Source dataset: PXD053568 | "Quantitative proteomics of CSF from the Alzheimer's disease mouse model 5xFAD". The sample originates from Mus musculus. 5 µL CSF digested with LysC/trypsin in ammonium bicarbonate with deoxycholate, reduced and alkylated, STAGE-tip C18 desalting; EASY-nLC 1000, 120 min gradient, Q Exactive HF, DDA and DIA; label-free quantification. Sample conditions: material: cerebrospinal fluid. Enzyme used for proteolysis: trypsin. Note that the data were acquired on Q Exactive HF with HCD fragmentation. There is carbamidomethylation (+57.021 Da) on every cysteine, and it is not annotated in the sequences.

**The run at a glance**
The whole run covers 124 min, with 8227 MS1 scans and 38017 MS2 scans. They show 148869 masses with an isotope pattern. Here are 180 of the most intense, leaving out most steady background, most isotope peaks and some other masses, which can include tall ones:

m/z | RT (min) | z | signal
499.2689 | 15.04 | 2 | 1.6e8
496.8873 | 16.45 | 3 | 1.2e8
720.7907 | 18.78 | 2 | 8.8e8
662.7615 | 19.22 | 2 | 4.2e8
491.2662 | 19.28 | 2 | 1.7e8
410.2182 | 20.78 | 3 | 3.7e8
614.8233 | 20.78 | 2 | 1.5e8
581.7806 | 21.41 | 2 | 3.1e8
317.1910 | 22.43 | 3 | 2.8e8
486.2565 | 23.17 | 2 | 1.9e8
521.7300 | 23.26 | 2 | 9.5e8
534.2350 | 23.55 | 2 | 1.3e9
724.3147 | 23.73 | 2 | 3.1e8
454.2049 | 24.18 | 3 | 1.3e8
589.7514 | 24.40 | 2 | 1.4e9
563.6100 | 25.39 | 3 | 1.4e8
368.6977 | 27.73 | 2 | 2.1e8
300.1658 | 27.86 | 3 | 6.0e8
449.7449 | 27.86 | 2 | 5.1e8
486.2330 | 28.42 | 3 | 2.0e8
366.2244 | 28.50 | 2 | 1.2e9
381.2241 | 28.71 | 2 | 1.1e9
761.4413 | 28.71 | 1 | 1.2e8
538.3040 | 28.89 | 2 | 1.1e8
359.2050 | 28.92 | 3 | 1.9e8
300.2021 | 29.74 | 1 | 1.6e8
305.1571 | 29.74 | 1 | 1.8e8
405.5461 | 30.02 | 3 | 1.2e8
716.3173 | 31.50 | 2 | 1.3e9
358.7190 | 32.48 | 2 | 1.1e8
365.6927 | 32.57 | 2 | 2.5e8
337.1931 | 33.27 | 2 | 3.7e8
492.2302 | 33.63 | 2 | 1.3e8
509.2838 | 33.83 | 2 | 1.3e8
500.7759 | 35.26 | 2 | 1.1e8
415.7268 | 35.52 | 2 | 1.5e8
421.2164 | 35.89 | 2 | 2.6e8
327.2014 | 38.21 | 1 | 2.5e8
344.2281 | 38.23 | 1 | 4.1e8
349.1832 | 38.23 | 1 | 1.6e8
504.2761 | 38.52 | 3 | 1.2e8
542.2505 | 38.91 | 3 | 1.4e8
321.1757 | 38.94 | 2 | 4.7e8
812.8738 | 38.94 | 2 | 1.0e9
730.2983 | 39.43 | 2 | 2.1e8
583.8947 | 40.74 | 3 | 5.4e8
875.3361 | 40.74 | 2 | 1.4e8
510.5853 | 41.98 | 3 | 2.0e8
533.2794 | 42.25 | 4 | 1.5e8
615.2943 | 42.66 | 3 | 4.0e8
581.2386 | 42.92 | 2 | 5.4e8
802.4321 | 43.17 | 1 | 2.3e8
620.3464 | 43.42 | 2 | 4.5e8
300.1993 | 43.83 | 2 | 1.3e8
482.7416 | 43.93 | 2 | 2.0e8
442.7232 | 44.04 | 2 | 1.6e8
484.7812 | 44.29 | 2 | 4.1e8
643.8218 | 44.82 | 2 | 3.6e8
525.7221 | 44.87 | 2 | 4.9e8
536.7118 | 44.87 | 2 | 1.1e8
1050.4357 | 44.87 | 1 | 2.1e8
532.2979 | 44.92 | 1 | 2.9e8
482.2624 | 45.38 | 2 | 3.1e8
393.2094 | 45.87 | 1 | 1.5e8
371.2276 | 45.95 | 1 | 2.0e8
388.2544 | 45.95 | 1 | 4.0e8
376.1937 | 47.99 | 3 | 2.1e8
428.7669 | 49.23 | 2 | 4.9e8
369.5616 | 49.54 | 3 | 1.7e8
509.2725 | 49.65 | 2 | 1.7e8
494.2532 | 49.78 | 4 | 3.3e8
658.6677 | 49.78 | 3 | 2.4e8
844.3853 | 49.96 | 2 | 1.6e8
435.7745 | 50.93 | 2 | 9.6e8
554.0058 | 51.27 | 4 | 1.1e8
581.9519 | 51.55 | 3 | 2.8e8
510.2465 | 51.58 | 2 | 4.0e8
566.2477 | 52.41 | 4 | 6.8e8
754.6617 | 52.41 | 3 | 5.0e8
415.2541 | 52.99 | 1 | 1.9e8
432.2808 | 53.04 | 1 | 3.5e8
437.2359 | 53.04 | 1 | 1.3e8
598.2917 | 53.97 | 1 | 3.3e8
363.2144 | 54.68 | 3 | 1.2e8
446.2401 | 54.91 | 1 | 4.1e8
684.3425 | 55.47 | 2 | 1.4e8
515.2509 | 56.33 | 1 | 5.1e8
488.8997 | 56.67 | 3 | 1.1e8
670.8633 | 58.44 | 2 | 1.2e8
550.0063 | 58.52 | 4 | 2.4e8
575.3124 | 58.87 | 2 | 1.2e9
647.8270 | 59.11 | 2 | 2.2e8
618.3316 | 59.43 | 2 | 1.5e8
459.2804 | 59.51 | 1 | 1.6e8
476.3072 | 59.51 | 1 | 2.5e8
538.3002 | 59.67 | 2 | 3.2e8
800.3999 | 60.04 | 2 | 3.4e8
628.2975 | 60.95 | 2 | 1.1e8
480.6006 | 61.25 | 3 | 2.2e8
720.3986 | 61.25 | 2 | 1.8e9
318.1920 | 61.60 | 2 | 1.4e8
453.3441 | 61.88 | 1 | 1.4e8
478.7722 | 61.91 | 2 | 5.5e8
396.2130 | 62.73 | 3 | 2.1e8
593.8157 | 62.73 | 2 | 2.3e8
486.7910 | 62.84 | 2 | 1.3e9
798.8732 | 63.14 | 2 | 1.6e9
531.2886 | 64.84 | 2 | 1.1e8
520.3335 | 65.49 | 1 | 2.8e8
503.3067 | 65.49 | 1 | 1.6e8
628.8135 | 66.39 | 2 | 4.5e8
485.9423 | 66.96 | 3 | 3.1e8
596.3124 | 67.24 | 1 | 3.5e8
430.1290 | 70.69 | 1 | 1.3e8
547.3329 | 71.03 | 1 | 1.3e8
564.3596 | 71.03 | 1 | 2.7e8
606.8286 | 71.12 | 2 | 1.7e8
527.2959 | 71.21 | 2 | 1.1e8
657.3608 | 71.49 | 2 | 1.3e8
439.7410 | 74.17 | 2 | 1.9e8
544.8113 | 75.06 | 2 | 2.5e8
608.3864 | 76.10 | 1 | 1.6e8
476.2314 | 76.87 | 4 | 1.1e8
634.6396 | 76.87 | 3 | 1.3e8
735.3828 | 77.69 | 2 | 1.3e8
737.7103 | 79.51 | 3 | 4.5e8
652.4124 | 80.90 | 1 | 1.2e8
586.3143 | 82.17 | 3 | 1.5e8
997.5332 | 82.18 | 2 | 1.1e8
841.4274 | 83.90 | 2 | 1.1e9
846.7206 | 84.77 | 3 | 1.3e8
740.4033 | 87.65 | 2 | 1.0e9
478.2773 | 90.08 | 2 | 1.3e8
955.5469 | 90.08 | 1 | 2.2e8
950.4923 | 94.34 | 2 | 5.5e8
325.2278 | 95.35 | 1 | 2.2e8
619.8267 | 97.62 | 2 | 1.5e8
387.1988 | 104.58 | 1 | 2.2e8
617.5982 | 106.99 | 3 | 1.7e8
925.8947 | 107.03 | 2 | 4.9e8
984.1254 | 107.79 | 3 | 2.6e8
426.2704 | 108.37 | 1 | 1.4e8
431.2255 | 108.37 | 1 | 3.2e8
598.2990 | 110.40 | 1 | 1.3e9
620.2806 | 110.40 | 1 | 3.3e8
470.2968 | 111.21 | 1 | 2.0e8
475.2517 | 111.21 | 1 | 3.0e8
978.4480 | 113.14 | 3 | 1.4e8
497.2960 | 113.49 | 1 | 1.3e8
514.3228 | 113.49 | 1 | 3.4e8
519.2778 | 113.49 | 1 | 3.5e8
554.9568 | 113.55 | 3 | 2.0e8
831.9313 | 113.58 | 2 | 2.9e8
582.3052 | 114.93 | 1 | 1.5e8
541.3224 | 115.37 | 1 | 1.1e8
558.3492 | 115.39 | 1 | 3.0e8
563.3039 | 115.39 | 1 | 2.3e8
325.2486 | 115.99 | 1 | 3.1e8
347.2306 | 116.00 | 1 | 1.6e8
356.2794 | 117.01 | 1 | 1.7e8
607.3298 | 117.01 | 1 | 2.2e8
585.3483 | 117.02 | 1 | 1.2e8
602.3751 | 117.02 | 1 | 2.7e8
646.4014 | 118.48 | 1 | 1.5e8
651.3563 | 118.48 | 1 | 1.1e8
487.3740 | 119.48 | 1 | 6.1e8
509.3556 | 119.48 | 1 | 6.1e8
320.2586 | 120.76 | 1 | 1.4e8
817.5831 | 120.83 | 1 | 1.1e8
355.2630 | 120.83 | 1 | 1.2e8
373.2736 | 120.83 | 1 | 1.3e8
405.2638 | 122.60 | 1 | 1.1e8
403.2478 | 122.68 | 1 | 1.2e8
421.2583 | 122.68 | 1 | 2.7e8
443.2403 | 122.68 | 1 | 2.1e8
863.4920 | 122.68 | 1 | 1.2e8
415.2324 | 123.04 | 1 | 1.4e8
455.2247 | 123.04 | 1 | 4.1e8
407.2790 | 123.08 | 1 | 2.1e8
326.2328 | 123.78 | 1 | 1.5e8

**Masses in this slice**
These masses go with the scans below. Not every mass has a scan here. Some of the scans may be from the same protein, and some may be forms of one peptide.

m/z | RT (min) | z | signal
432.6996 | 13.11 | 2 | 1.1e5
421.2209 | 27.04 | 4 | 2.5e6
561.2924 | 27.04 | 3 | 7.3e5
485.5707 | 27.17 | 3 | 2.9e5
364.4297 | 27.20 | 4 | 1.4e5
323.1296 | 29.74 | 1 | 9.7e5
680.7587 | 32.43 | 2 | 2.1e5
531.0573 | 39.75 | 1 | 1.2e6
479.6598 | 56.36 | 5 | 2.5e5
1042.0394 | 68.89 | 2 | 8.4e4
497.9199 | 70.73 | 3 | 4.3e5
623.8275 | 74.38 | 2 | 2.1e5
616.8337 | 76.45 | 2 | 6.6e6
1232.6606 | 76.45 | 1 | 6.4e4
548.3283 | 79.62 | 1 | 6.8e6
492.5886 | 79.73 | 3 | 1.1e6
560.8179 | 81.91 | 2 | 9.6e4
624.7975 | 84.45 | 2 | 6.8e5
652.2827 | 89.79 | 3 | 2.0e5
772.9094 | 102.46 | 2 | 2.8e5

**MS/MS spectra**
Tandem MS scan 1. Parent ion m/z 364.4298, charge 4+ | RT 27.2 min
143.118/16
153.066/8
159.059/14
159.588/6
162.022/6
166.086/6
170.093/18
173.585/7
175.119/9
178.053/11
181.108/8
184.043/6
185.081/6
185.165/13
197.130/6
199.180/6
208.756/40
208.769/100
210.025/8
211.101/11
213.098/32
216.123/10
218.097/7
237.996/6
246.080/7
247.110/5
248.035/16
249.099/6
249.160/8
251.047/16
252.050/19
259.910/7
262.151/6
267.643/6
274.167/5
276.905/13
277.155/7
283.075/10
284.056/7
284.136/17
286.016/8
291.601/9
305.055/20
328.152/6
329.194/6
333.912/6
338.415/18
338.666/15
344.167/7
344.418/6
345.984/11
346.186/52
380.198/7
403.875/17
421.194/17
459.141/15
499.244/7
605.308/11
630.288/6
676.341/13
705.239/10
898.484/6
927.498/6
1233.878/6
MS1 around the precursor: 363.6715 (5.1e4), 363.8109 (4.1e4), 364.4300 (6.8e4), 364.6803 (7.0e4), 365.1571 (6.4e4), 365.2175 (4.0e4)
Interpreted peaks:
211.101 y4 2+
213.098 y2
218.097 a2
267.643 y5 2+
284.136 y3
380.198 y10 3+
403.875 y11 3+
421.194 y4
605.308 y11 2+
Peptide matches:
1. NMATRPYSIHAHG (confident)
From: Ceruloplasmin (Cp, Q61147)

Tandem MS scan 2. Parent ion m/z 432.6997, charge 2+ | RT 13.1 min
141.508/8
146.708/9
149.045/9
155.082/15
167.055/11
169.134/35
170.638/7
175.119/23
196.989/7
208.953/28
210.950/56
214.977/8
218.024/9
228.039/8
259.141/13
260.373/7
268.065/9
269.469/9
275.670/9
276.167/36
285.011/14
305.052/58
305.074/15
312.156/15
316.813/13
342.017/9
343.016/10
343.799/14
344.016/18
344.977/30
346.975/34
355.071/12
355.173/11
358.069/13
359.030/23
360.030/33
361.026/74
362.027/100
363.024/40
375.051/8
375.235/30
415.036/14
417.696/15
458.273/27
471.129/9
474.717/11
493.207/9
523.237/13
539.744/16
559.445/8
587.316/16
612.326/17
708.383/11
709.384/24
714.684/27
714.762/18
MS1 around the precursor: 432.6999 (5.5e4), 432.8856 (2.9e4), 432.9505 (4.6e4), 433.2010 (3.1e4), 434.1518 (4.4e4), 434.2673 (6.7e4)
Interpreted peaks: none
Peptide matches: unidentified

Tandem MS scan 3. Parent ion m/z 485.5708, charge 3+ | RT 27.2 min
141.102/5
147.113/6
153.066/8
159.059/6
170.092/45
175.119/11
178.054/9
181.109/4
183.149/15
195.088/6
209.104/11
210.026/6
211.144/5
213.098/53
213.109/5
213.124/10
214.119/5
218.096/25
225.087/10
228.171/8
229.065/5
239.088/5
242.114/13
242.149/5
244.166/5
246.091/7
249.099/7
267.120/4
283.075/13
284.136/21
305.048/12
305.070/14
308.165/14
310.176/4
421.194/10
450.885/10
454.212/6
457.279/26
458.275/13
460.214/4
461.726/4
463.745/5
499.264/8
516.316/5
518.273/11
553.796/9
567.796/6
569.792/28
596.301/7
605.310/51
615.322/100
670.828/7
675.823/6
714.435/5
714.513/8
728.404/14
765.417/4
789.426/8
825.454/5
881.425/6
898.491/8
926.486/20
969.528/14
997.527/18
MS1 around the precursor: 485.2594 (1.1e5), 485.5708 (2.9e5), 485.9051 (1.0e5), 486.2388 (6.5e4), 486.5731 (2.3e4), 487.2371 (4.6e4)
The same neutral mass as scan 1, in a different charge state and at about the same time. The peaks in common include that scan's y2, y3, y4 and y11 2+.
Interpreted peaks:
195.088 y2-H2O
213.098 y2
218.096 a2
229.065 b2-NH3
246.091 b2
284.136 y3
421.194 y4
518.273 int TRPY
569.792 y10 2+
596.301 y11-H2O 2+
605.310 y11 2+
670.828 y12 2+
881.425 y8
Peptide matches:
1. NMATRPYSIHAHG (confident)
From: Ceruloplasmin (Cp, Q61147)

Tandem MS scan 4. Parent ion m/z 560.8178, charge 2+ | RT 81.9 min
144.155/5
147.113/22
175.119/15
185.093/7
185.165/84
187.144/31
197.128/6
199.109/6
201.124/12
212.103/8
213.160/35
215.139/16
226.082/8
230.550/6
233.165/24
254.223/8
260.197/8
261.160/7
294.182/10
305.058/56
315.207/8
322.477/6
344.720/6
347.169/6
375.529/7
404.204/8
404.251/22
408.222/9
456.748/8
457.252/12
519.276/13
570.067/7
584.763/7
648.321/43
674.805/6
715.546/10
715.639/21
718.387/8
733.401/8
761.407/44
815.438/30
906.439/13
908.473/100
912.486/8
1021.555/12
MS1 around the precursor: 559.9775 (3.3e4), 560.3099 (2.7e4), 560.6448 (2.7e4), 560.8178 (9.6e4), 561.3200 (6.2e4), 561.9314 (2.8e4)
Interpreted peaks:
147.113 y1
185.165 a2
201.124 int SL
213.160 b2
233.165 int LF-CO
260.197 y2
261.160 int LF
404.251 y4
519.276 y5
648.321 y6
761.407 y7
908.473 y8
1021.555 y9
Peptide matches:
1. VLFLEDGSLK (confident)
From: Contactin-6 (Cntn6, Q9JMB8)

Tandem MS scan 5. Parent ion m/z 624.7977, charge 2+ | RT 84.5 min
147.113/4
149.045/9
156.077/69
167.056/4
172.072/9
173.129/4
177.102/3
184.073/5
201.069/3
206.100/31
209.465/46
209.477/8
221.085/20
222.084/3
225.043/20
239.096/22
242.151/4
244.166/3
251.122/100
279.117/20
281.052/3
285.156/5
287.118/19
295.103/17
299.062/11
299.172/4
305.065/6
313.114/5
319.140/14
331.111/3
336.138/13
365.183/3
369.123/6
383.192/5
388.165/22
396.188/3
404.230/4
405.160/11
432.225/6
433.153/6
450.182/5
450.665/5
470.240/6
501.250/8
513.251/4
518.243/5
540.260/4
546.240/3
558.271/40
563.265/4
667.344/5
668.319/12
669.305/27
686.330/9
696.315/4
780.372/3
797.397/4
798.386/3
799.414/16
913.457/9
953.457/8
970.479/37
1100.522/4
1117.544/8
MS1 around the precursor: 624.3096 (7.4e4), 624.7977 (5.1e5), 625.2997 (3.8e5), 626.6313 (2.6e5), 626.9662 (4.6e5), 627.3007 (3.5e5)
Interpreted peaks:
156.077 y1
172.072 int GN
242.151 int LQ
251.122 a2
279.117 b2
285.156 int GNL
287.118 y2
299.172 int LQG
319.140 int FGN
336.138 b3
388.165 y3
432.225 int FGNL
433.153 b4-NH3
450.182 b4
501.250 y4
540.260 y5-H2O
546.240 b5-NH3
558.271 y5
563.265 b5
668.319 y6-H2O
669.305 y6-NH3
686.330 y6
799.414 y7
913.457 y8
953.457 y9-NH3
970.479 y9
1100.522 y10-NH3
1117.544 y10
Peptide matches:
1. MFGNLQGLTMH (confident)
From: Ceruloplasmin (Cp, Q61147)

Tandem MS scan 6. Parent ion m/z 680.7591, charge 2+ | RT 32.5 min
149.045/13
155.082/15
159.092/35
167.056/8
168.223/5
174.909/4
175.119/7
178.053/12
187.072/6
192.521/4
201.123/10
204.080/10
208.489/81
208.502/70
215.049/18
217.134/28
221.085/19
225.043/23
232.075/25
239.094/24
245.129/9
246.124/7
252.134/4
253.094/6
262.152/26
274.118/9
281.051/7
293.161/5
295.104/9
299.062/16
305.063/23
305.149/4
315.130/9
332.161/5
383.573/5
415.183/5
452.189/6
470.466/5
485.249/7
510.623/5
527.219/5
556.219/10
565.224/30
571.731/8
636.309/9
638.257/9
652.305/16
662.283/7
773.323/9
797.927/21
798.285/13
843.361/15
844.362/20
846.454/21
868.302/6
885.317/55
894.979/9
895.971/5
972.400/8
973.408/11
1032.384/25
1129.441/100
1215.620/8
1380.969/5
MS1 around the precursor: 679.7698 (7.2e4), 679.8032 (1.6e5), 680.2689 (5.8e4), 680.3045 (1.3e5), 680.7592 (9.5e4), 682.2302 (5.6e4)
Interpreted peaks:
175.119 y1
204.080 a2
232.075 b2
262.152 y2
332.161 int PFS
556.219 y9-H2O 2+
565.224 y9 2+
638.257 y5
798.285 y6
885.317 y7
1032.384 y8
1129.441 y9
Peptide matches:
1. ACPFSCTCDSR (confident)
From: Leucine-rich repeat and transmembrane domain-containing protein 2 (Lrtm2, Q8BGX3)

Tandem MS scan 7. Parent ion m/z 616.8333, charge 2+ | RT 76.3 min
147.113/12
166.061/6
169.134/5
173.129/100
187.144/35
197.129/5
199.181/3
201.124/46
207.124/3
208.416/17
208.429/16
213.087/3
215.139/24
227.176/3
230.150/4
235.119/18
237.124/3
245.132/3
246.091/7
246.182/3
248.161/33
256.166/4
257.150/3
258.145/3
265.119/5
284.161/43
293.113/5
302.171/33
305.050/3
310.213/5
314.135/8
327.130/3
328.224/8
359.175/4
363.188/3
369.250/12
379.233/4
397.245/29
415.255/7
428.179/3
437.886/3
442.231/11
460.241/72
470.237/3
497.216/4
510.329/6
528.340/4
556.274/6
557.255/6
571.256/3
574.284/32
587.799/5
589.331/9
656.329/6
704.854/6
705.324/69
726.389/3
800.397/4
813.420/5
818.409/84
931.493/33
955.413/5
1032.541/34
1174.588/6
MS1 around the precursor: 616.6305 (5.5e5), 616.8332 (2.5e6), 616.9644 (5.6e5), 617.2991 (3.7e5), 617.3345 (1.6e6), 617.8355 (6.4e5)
Interpreted peaks:
147.113 y1
173.129 a2
187.144 int LT-CO
197.129 int LT-H2O
199.181 int LL-CO
201.124 b2
213.087 int PD
215.139 int LT
227.176 int LL
230.150 y2-H2O
245.132 int LM
246.091 int MN
248.161 y2
284.161 b3-H2O
302.171 b3
310.213 int LTL-H2O
314.135 int PDT
327.130 int NPD
328.224 int LTL
359.175 int LMN
363.188 y3
397.245 b4-H2O
415.255 b4
428.179 int NPDT
442.231 y4-H2O
460.241 y4
510.329 b5-H2O
528.340 b5
556.274 y5-H2O
557.255 y5-NH3
574.284 y5
705.324 y6
800.397 y7-H2O
818.409 y7
931.493 y8
1032.541 y9
Peptide matches:
1. SLTLLMNPDTK (confident)
From: Ceruloplasmin (Cp, Q61147)

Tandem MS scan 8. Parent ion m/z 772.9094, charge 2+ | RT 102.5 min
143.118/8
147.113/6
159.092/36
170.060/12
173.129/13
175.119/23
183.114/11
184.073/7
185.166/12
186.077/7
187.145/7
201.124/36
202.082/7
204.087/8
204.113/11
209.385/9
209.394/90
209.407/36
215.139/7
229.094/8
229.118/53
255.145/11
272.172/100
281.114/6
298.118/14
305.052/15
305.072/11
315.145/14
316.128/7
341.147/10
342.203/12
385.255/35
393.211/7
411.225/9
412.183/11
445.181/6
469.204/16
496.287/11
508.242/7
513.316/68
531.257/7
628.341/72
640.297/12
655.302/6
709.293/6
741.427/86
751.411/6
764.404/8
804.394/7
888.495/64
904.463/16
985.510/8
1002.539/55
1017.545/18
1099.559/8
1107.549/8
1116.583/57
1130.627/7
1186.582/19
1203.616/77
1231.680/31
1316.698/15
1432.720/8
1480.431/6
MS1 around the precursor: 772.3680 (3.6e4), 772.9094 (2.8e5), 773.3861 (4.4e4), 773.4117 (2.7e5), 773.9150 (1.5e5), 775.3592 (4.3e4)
Interpreted peaks:
175.119 y1
184.073 int SN-H2O
201.124 a2
202.082 int SN
229.094 int NN
229.118 b2
255.145 y2-NH3
272.172 y2
316.128 int SNN
342.203 b3
385.255 y3
411.225 b4-H2O
496.287 y4-NH3
513.316 y4
628.341 y5
640.297 b6-NH3
741.427 y6
804.394 b7
888.495 y7
985.510 y8-NH3
1002.539 y8
1099.559 y9-NH3
1116.583 y9
1186.582 y10-NH3
1203.616 y10
1316.698 y11
Peptide matches:
1. LDLSNNFLDQLPR (confident)
From: Leucine-rich repeat and transmembrane domain-containing protein 2 (Lrtm2, Q8BGX3)

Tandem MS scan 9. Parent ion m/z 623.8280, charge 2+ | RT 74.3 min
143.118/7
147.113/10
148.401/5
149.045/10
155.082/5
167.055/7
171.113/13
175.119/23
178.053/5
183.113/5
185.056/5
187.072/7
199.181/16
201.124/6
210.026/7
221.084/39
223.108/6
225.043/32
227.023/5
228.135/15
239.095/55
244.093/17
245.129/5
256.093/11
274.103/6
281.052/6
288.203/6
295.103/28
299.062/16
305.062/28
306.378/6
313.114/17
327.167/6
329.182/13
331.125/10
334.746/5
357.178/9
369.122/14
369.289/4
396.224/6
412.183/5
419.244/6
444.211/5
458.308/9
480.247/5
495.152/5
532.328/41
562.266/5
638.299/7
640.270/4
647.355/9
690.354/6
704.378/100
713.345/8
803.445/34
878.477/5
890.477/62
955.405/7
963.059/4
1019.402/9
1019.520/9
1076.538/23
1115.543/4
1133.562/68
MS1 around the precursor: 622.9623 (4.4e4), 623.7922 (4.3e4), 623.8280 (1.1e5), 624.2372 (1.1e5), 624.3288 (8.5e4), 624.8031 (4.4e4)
Interpreted peaks:
143.118 a2
171.113 b2
175.119 y1
187.072 int GE
228.135 b3
244.093 int GGE
256.093 int GES-H2O
274.103 int GES
288.203 y2
329.182 a4
331.125 int GGES
357.178 b4
419.244 y3
444.211 b5
532.328 y4
647.355 y5
704.378 y6
803.445 y7
890.477 y8
1019.520 y9
1076.538 y10
1115.543 y11-H2O
1133.562 y11
Peptide matches:
1. IGGESVGDLMIR (confident)
From: Contactin-6 (Cntn6, Q9JMB8)

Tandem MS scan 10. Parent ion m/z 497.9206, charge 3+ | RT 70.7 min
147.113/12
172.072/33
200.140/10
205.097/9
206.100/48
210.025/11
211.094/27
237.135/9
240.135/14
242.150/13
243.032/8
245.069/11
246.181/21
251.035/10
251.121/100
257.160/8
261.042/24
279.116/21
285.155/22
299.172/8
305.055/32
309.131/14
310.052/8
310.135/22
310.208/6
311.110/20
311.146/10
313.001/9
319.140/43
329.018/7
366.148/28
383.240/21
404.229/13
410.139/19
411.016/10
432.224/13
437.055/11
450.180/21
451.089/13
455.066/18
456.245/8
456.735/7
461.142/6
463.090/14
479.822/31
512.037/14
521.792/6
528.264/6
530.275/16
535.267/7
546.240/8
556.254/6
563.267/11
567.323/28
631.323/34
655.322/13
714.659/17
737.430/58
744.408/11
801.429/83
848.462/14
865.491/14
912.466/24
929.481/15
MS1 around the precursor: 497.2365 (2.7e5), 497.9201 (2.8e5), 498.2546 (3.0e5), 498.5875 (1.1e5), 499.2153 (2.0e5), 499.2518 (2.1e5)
Compared with scan 5, this peptide measures about 243.16 Da heavier. Shared peaks include that scan's b2, b4 and b5. Moved by the same mass: that scan's y2 to 530.275 (y4 here), y3 to 631.323 (y5 here), y4 to 744.408 (y6 here), y5 to 801.429 (y7 here), y6 to 929.481 (y8 here).
Interpreted peaks:
147.113 y1
246.181 y2
251.121 a2
279.116 b2
285.155 int GNL
299.172 int LQG
319.140 int FGN
383.240 y3
432.224 int FGNL
450.180 b4
456.245 y8-H2O 2+
456.735 y8-NH3 2+
521.792 y9 2+
530.275 y4
535.267 a5
546.240 b5-NH3
563.267 b5
567.323 y5-CH4SO
631.323 y5
737.430 y7-CH4SO
744.408 y6
801.429 y7
865.491 y8-CH4SO
912.466 y8-NH3
929.481 y8
Peptide matches:
1. MFGNLQGLTM[Oxidation]HVK (confident)
From: Ceruloplasmin (Cp, Q61147)

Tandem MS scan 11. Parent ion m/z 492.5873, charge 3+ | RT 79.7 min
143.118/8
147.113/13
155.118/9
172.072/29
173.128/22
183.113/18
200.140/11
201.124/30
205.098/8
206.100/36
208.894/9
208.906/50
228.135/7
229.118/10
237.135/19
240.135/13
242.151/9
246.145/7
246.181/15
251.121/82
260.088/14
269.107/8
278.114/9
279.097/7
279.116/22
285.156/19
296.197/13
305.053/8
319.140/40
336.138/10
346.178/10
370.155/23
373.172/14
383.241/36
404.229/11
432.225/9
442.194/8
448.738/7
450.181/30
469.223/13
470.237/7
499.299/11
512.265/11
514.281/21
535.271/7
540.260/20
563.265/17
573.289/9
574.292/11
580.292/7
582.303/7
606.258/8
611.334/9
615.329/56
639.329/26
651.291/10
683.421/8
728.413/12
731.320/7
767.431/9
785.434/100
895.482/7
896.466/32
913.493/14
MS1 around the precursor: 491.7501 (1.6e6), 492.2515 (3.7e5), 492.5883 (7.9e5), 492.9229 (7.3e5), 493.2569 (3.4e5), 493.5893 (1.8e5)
Relative to scan 10, this peptide measures about 16.00 Da lighter. Shared peaks include that scan's b2, b4, b5, y1, y2 and y3. Moved by the same mass: scan 10's y4 to 514.281, y5 to 615.329, y6 to 728.413, y7 to 785.434, y8 to 913.493.
Interpreted peaks:
147.113 y1
172.072 int GN
200.140 int NL-CO
205.098 int FG
228.135 int NL
237.135 int HV
242.151 int LQ
246.181 y2
251.121 a2
269.107 int MH
279.116 b2
285.156 int GNL
319.140 int FGN
336.138 b3
346.178 int LTM
370.155 int TMH
383.241 y3
432.225 int FGNL
448.738 y8-NH3 2+
450.181 b4
469.223 int TMHV
514.281 y4
535.271 a5
563.265 b5
615.329 y5
728.413 y6
731.320 b7-NH3
767.431 y7-H2O
785.434 y7
895.482 y8-H2O
896.466 y8-NH3
913.493 y8
Peptide matches:
1. MFGNLQGLTMHVK (confident)
From: Ceruloplasmin (Cp, Q61147)

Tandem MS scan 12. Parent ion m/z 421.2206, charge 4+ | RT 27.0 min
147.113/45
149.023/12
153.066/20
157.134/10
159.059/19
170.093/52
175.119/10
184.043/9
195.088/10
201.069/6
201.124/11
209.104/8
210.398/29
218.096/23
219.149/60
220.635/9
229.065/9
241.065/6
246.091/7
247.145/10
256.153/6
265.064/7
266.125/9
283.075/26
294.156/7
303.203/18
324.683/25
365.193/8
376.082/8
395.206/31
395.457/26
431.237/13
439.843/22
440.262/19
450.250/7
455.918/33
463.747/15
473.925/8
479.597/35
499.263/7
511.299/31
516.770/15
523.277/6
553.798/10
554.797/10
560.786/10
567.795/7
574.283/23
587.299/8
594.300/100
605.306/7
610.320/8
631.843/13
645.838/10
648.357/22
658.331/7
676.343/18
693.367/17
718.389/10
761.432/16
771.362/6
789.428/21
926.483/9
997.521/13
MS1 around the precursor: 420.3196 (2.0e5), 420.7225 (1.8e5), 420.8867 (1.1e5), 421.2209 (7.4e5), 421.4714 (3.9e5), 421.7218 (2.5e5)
Compared with scan 3, this peptide measures about 227.16 Da heavier. Shared peaks include that scan's b2. Shifted by that mass: that scan's y2 to 440.262 (y4 here), y3 to 511.299 (y5 here), y4 to 648.357 (y6 here).
Interpreted peaks:
147.113 y1
218.096 a2
220.635 y4 2+
229.065 b2-NH3
246.091 b2
256.153 y5 2+
266.125 int AHG
294.156 int HGV
303.203 y3
324.683 y6 2+
365.193 int AHGV
440.262 y4
455.918 y12 3+
479.597 y13 3+
511.299 y5
523.277 y14 3+
554.797 y10 2+
648.357 y6
Peptide matches:
1. NMATRPYSIHAHGVK (confident)
From: Ceruloplasmin (Cp, Q61147)

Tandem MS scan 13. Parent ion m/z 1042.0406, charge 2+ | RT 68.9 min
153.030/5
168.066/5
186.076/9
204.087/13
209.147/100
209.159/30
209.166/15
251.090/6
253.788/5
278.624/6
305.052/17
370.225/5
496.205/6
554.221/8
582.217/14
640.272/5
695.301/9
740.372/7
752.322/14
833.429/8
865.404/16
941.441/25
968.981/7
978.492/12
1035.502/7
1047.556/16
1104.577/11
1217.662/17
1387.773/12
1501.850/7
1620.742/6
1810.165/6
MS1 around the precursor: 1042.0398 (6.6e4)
Interpreted peaks:
554.221 a5
582.217 b5
695.301 b6
740.372 y7
752.322 b7
865.404 b8
978.492 b9
1035.502 b10
1047.556 y10
1104.577 y11
1217.662 y12
1387.773 y14
Peptide matches:
1. AEDEHLGILGPPIHANVGDK with an M+1 precursor (fairly confident)
From: Ceruloplasmin (Cp, Q61147)

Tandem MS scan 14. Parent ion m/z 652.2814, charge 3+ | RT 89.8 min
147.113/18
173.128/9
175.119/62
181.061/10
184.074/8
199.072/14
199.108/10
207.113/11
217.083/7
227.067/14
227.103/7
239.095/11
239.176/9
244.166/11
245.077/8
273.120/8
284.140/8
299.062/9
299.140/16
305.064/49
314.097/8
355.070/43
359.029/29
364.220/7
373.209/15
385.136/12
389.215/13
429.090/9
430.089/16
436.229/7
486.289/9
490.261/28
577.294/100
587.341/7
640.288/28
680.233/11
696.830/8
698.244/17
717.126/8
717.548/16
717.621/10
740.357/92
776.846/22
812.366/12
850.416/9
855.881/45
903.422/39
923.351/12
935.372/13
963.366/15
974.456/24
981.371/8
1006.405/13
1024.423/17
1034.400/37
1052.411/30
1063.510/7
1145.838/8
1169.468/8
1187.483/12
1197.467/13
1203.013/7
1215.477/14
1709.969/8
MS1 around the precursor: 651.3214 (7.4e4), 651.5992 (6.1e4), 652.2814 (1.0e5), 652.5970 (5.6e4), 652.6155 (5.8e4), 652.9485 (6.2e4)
Interpreted peaks: none
Peptide matches: unknown

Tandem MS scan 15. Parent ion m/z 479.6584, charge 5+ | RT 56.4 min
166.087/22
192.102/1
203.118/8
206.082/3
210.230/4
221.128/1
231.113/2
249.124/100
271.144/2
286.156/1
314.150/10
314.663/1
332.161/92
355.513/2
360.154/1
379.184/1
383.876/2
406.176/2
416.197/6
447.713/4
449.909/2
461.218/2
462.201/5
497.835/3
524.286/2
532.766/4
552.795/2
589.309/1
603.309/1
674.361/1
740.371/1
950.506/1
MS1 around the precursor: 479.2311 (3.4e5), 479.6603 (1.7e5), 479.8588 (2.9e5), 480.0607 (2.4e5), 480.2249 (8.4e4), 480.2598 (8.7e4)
Interpreted peaks:
314.663 b5 2+
355.513 b9 3+
379.184 b6 2+
447.713 b7 2+
449.909 b12 3+
524.286 y10 2+
532.766 b9 2+
552.795 y11 2+
589.309 b10 2+
603.309 y6
674.361 b12 2+
740.371 y7
950.506 y9
Peptide matches:
1. RRAEDEHLGILGPPIHANVGDK (fairly confident)
From: Ceruloplasmin (Cp, Q61147)

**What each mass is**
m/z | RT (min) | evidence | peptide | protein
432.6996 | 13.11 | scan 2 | no label | -
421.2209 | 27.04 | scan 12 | NMATRPYSIHAHGVK | Cp
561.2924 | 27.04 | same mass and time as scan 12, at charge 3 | NMATRPYSIHAHGVK | Cp
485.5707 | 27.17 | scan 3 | NMATRPYSIHAHG | Cp
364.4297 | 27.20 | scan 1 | NMATRPYSIHAHG | Cp
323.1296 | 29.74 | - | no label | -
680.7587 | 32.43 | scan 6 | ACPFSCTCDSR | Lrtm2
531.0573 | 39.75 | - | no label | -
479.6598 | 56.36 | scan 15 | RRAEDEHLGILGPPIHANVGDK | Cp
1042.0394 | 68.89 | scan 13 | AEDEHLGILGPPIHANVGDK with an M+1 precursor | Cp
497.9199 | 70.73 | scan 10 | MFGNLQGLTM[Oxidation]HVK | Cp
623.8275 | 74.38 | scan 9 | IGGESVGDLMIR | Cntn6
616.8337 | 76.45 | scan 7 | SLTLLMNPDTK | Cp
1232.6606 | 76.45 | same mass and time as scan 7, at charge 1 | SLTLLMNPDTK | Cp
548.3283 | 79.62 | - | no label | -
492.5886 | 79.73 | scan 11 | MFGNLQGLTMHVK | Cp
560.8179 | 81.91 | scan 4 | VLFLEDGSLK | Cntn6
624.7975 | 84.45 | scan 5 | MFGNLQGLTMH | Cp
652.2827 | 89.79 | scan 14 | no label | -
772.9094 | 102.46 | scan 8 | LDLSNNFLDQLPR | Lrtm2

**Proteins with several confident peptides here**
- Scans 1, 3, 5, 7, 10, 11, 12, 13 and 15: 7 peptides of Ceruloplasmin (Cp, Q61147). These scans cover residues 677-687, 793-814, 821-835 and 960-972 of its 1061 residues.
- Scans 4 and 9: 2 peptides of Contactin-6 (Cntn6, Q9JMB8). These scans cover residues 456-465 and 554-565 of its 1028 residues.
- Scans 6 and 8: 2 peptides of Leucine-rich repeat and transmembrane domain-containing protein 2 (Lrtm2, Q8BGX3). These scans cover residues 38-48 and 97-109 of its 370 residues.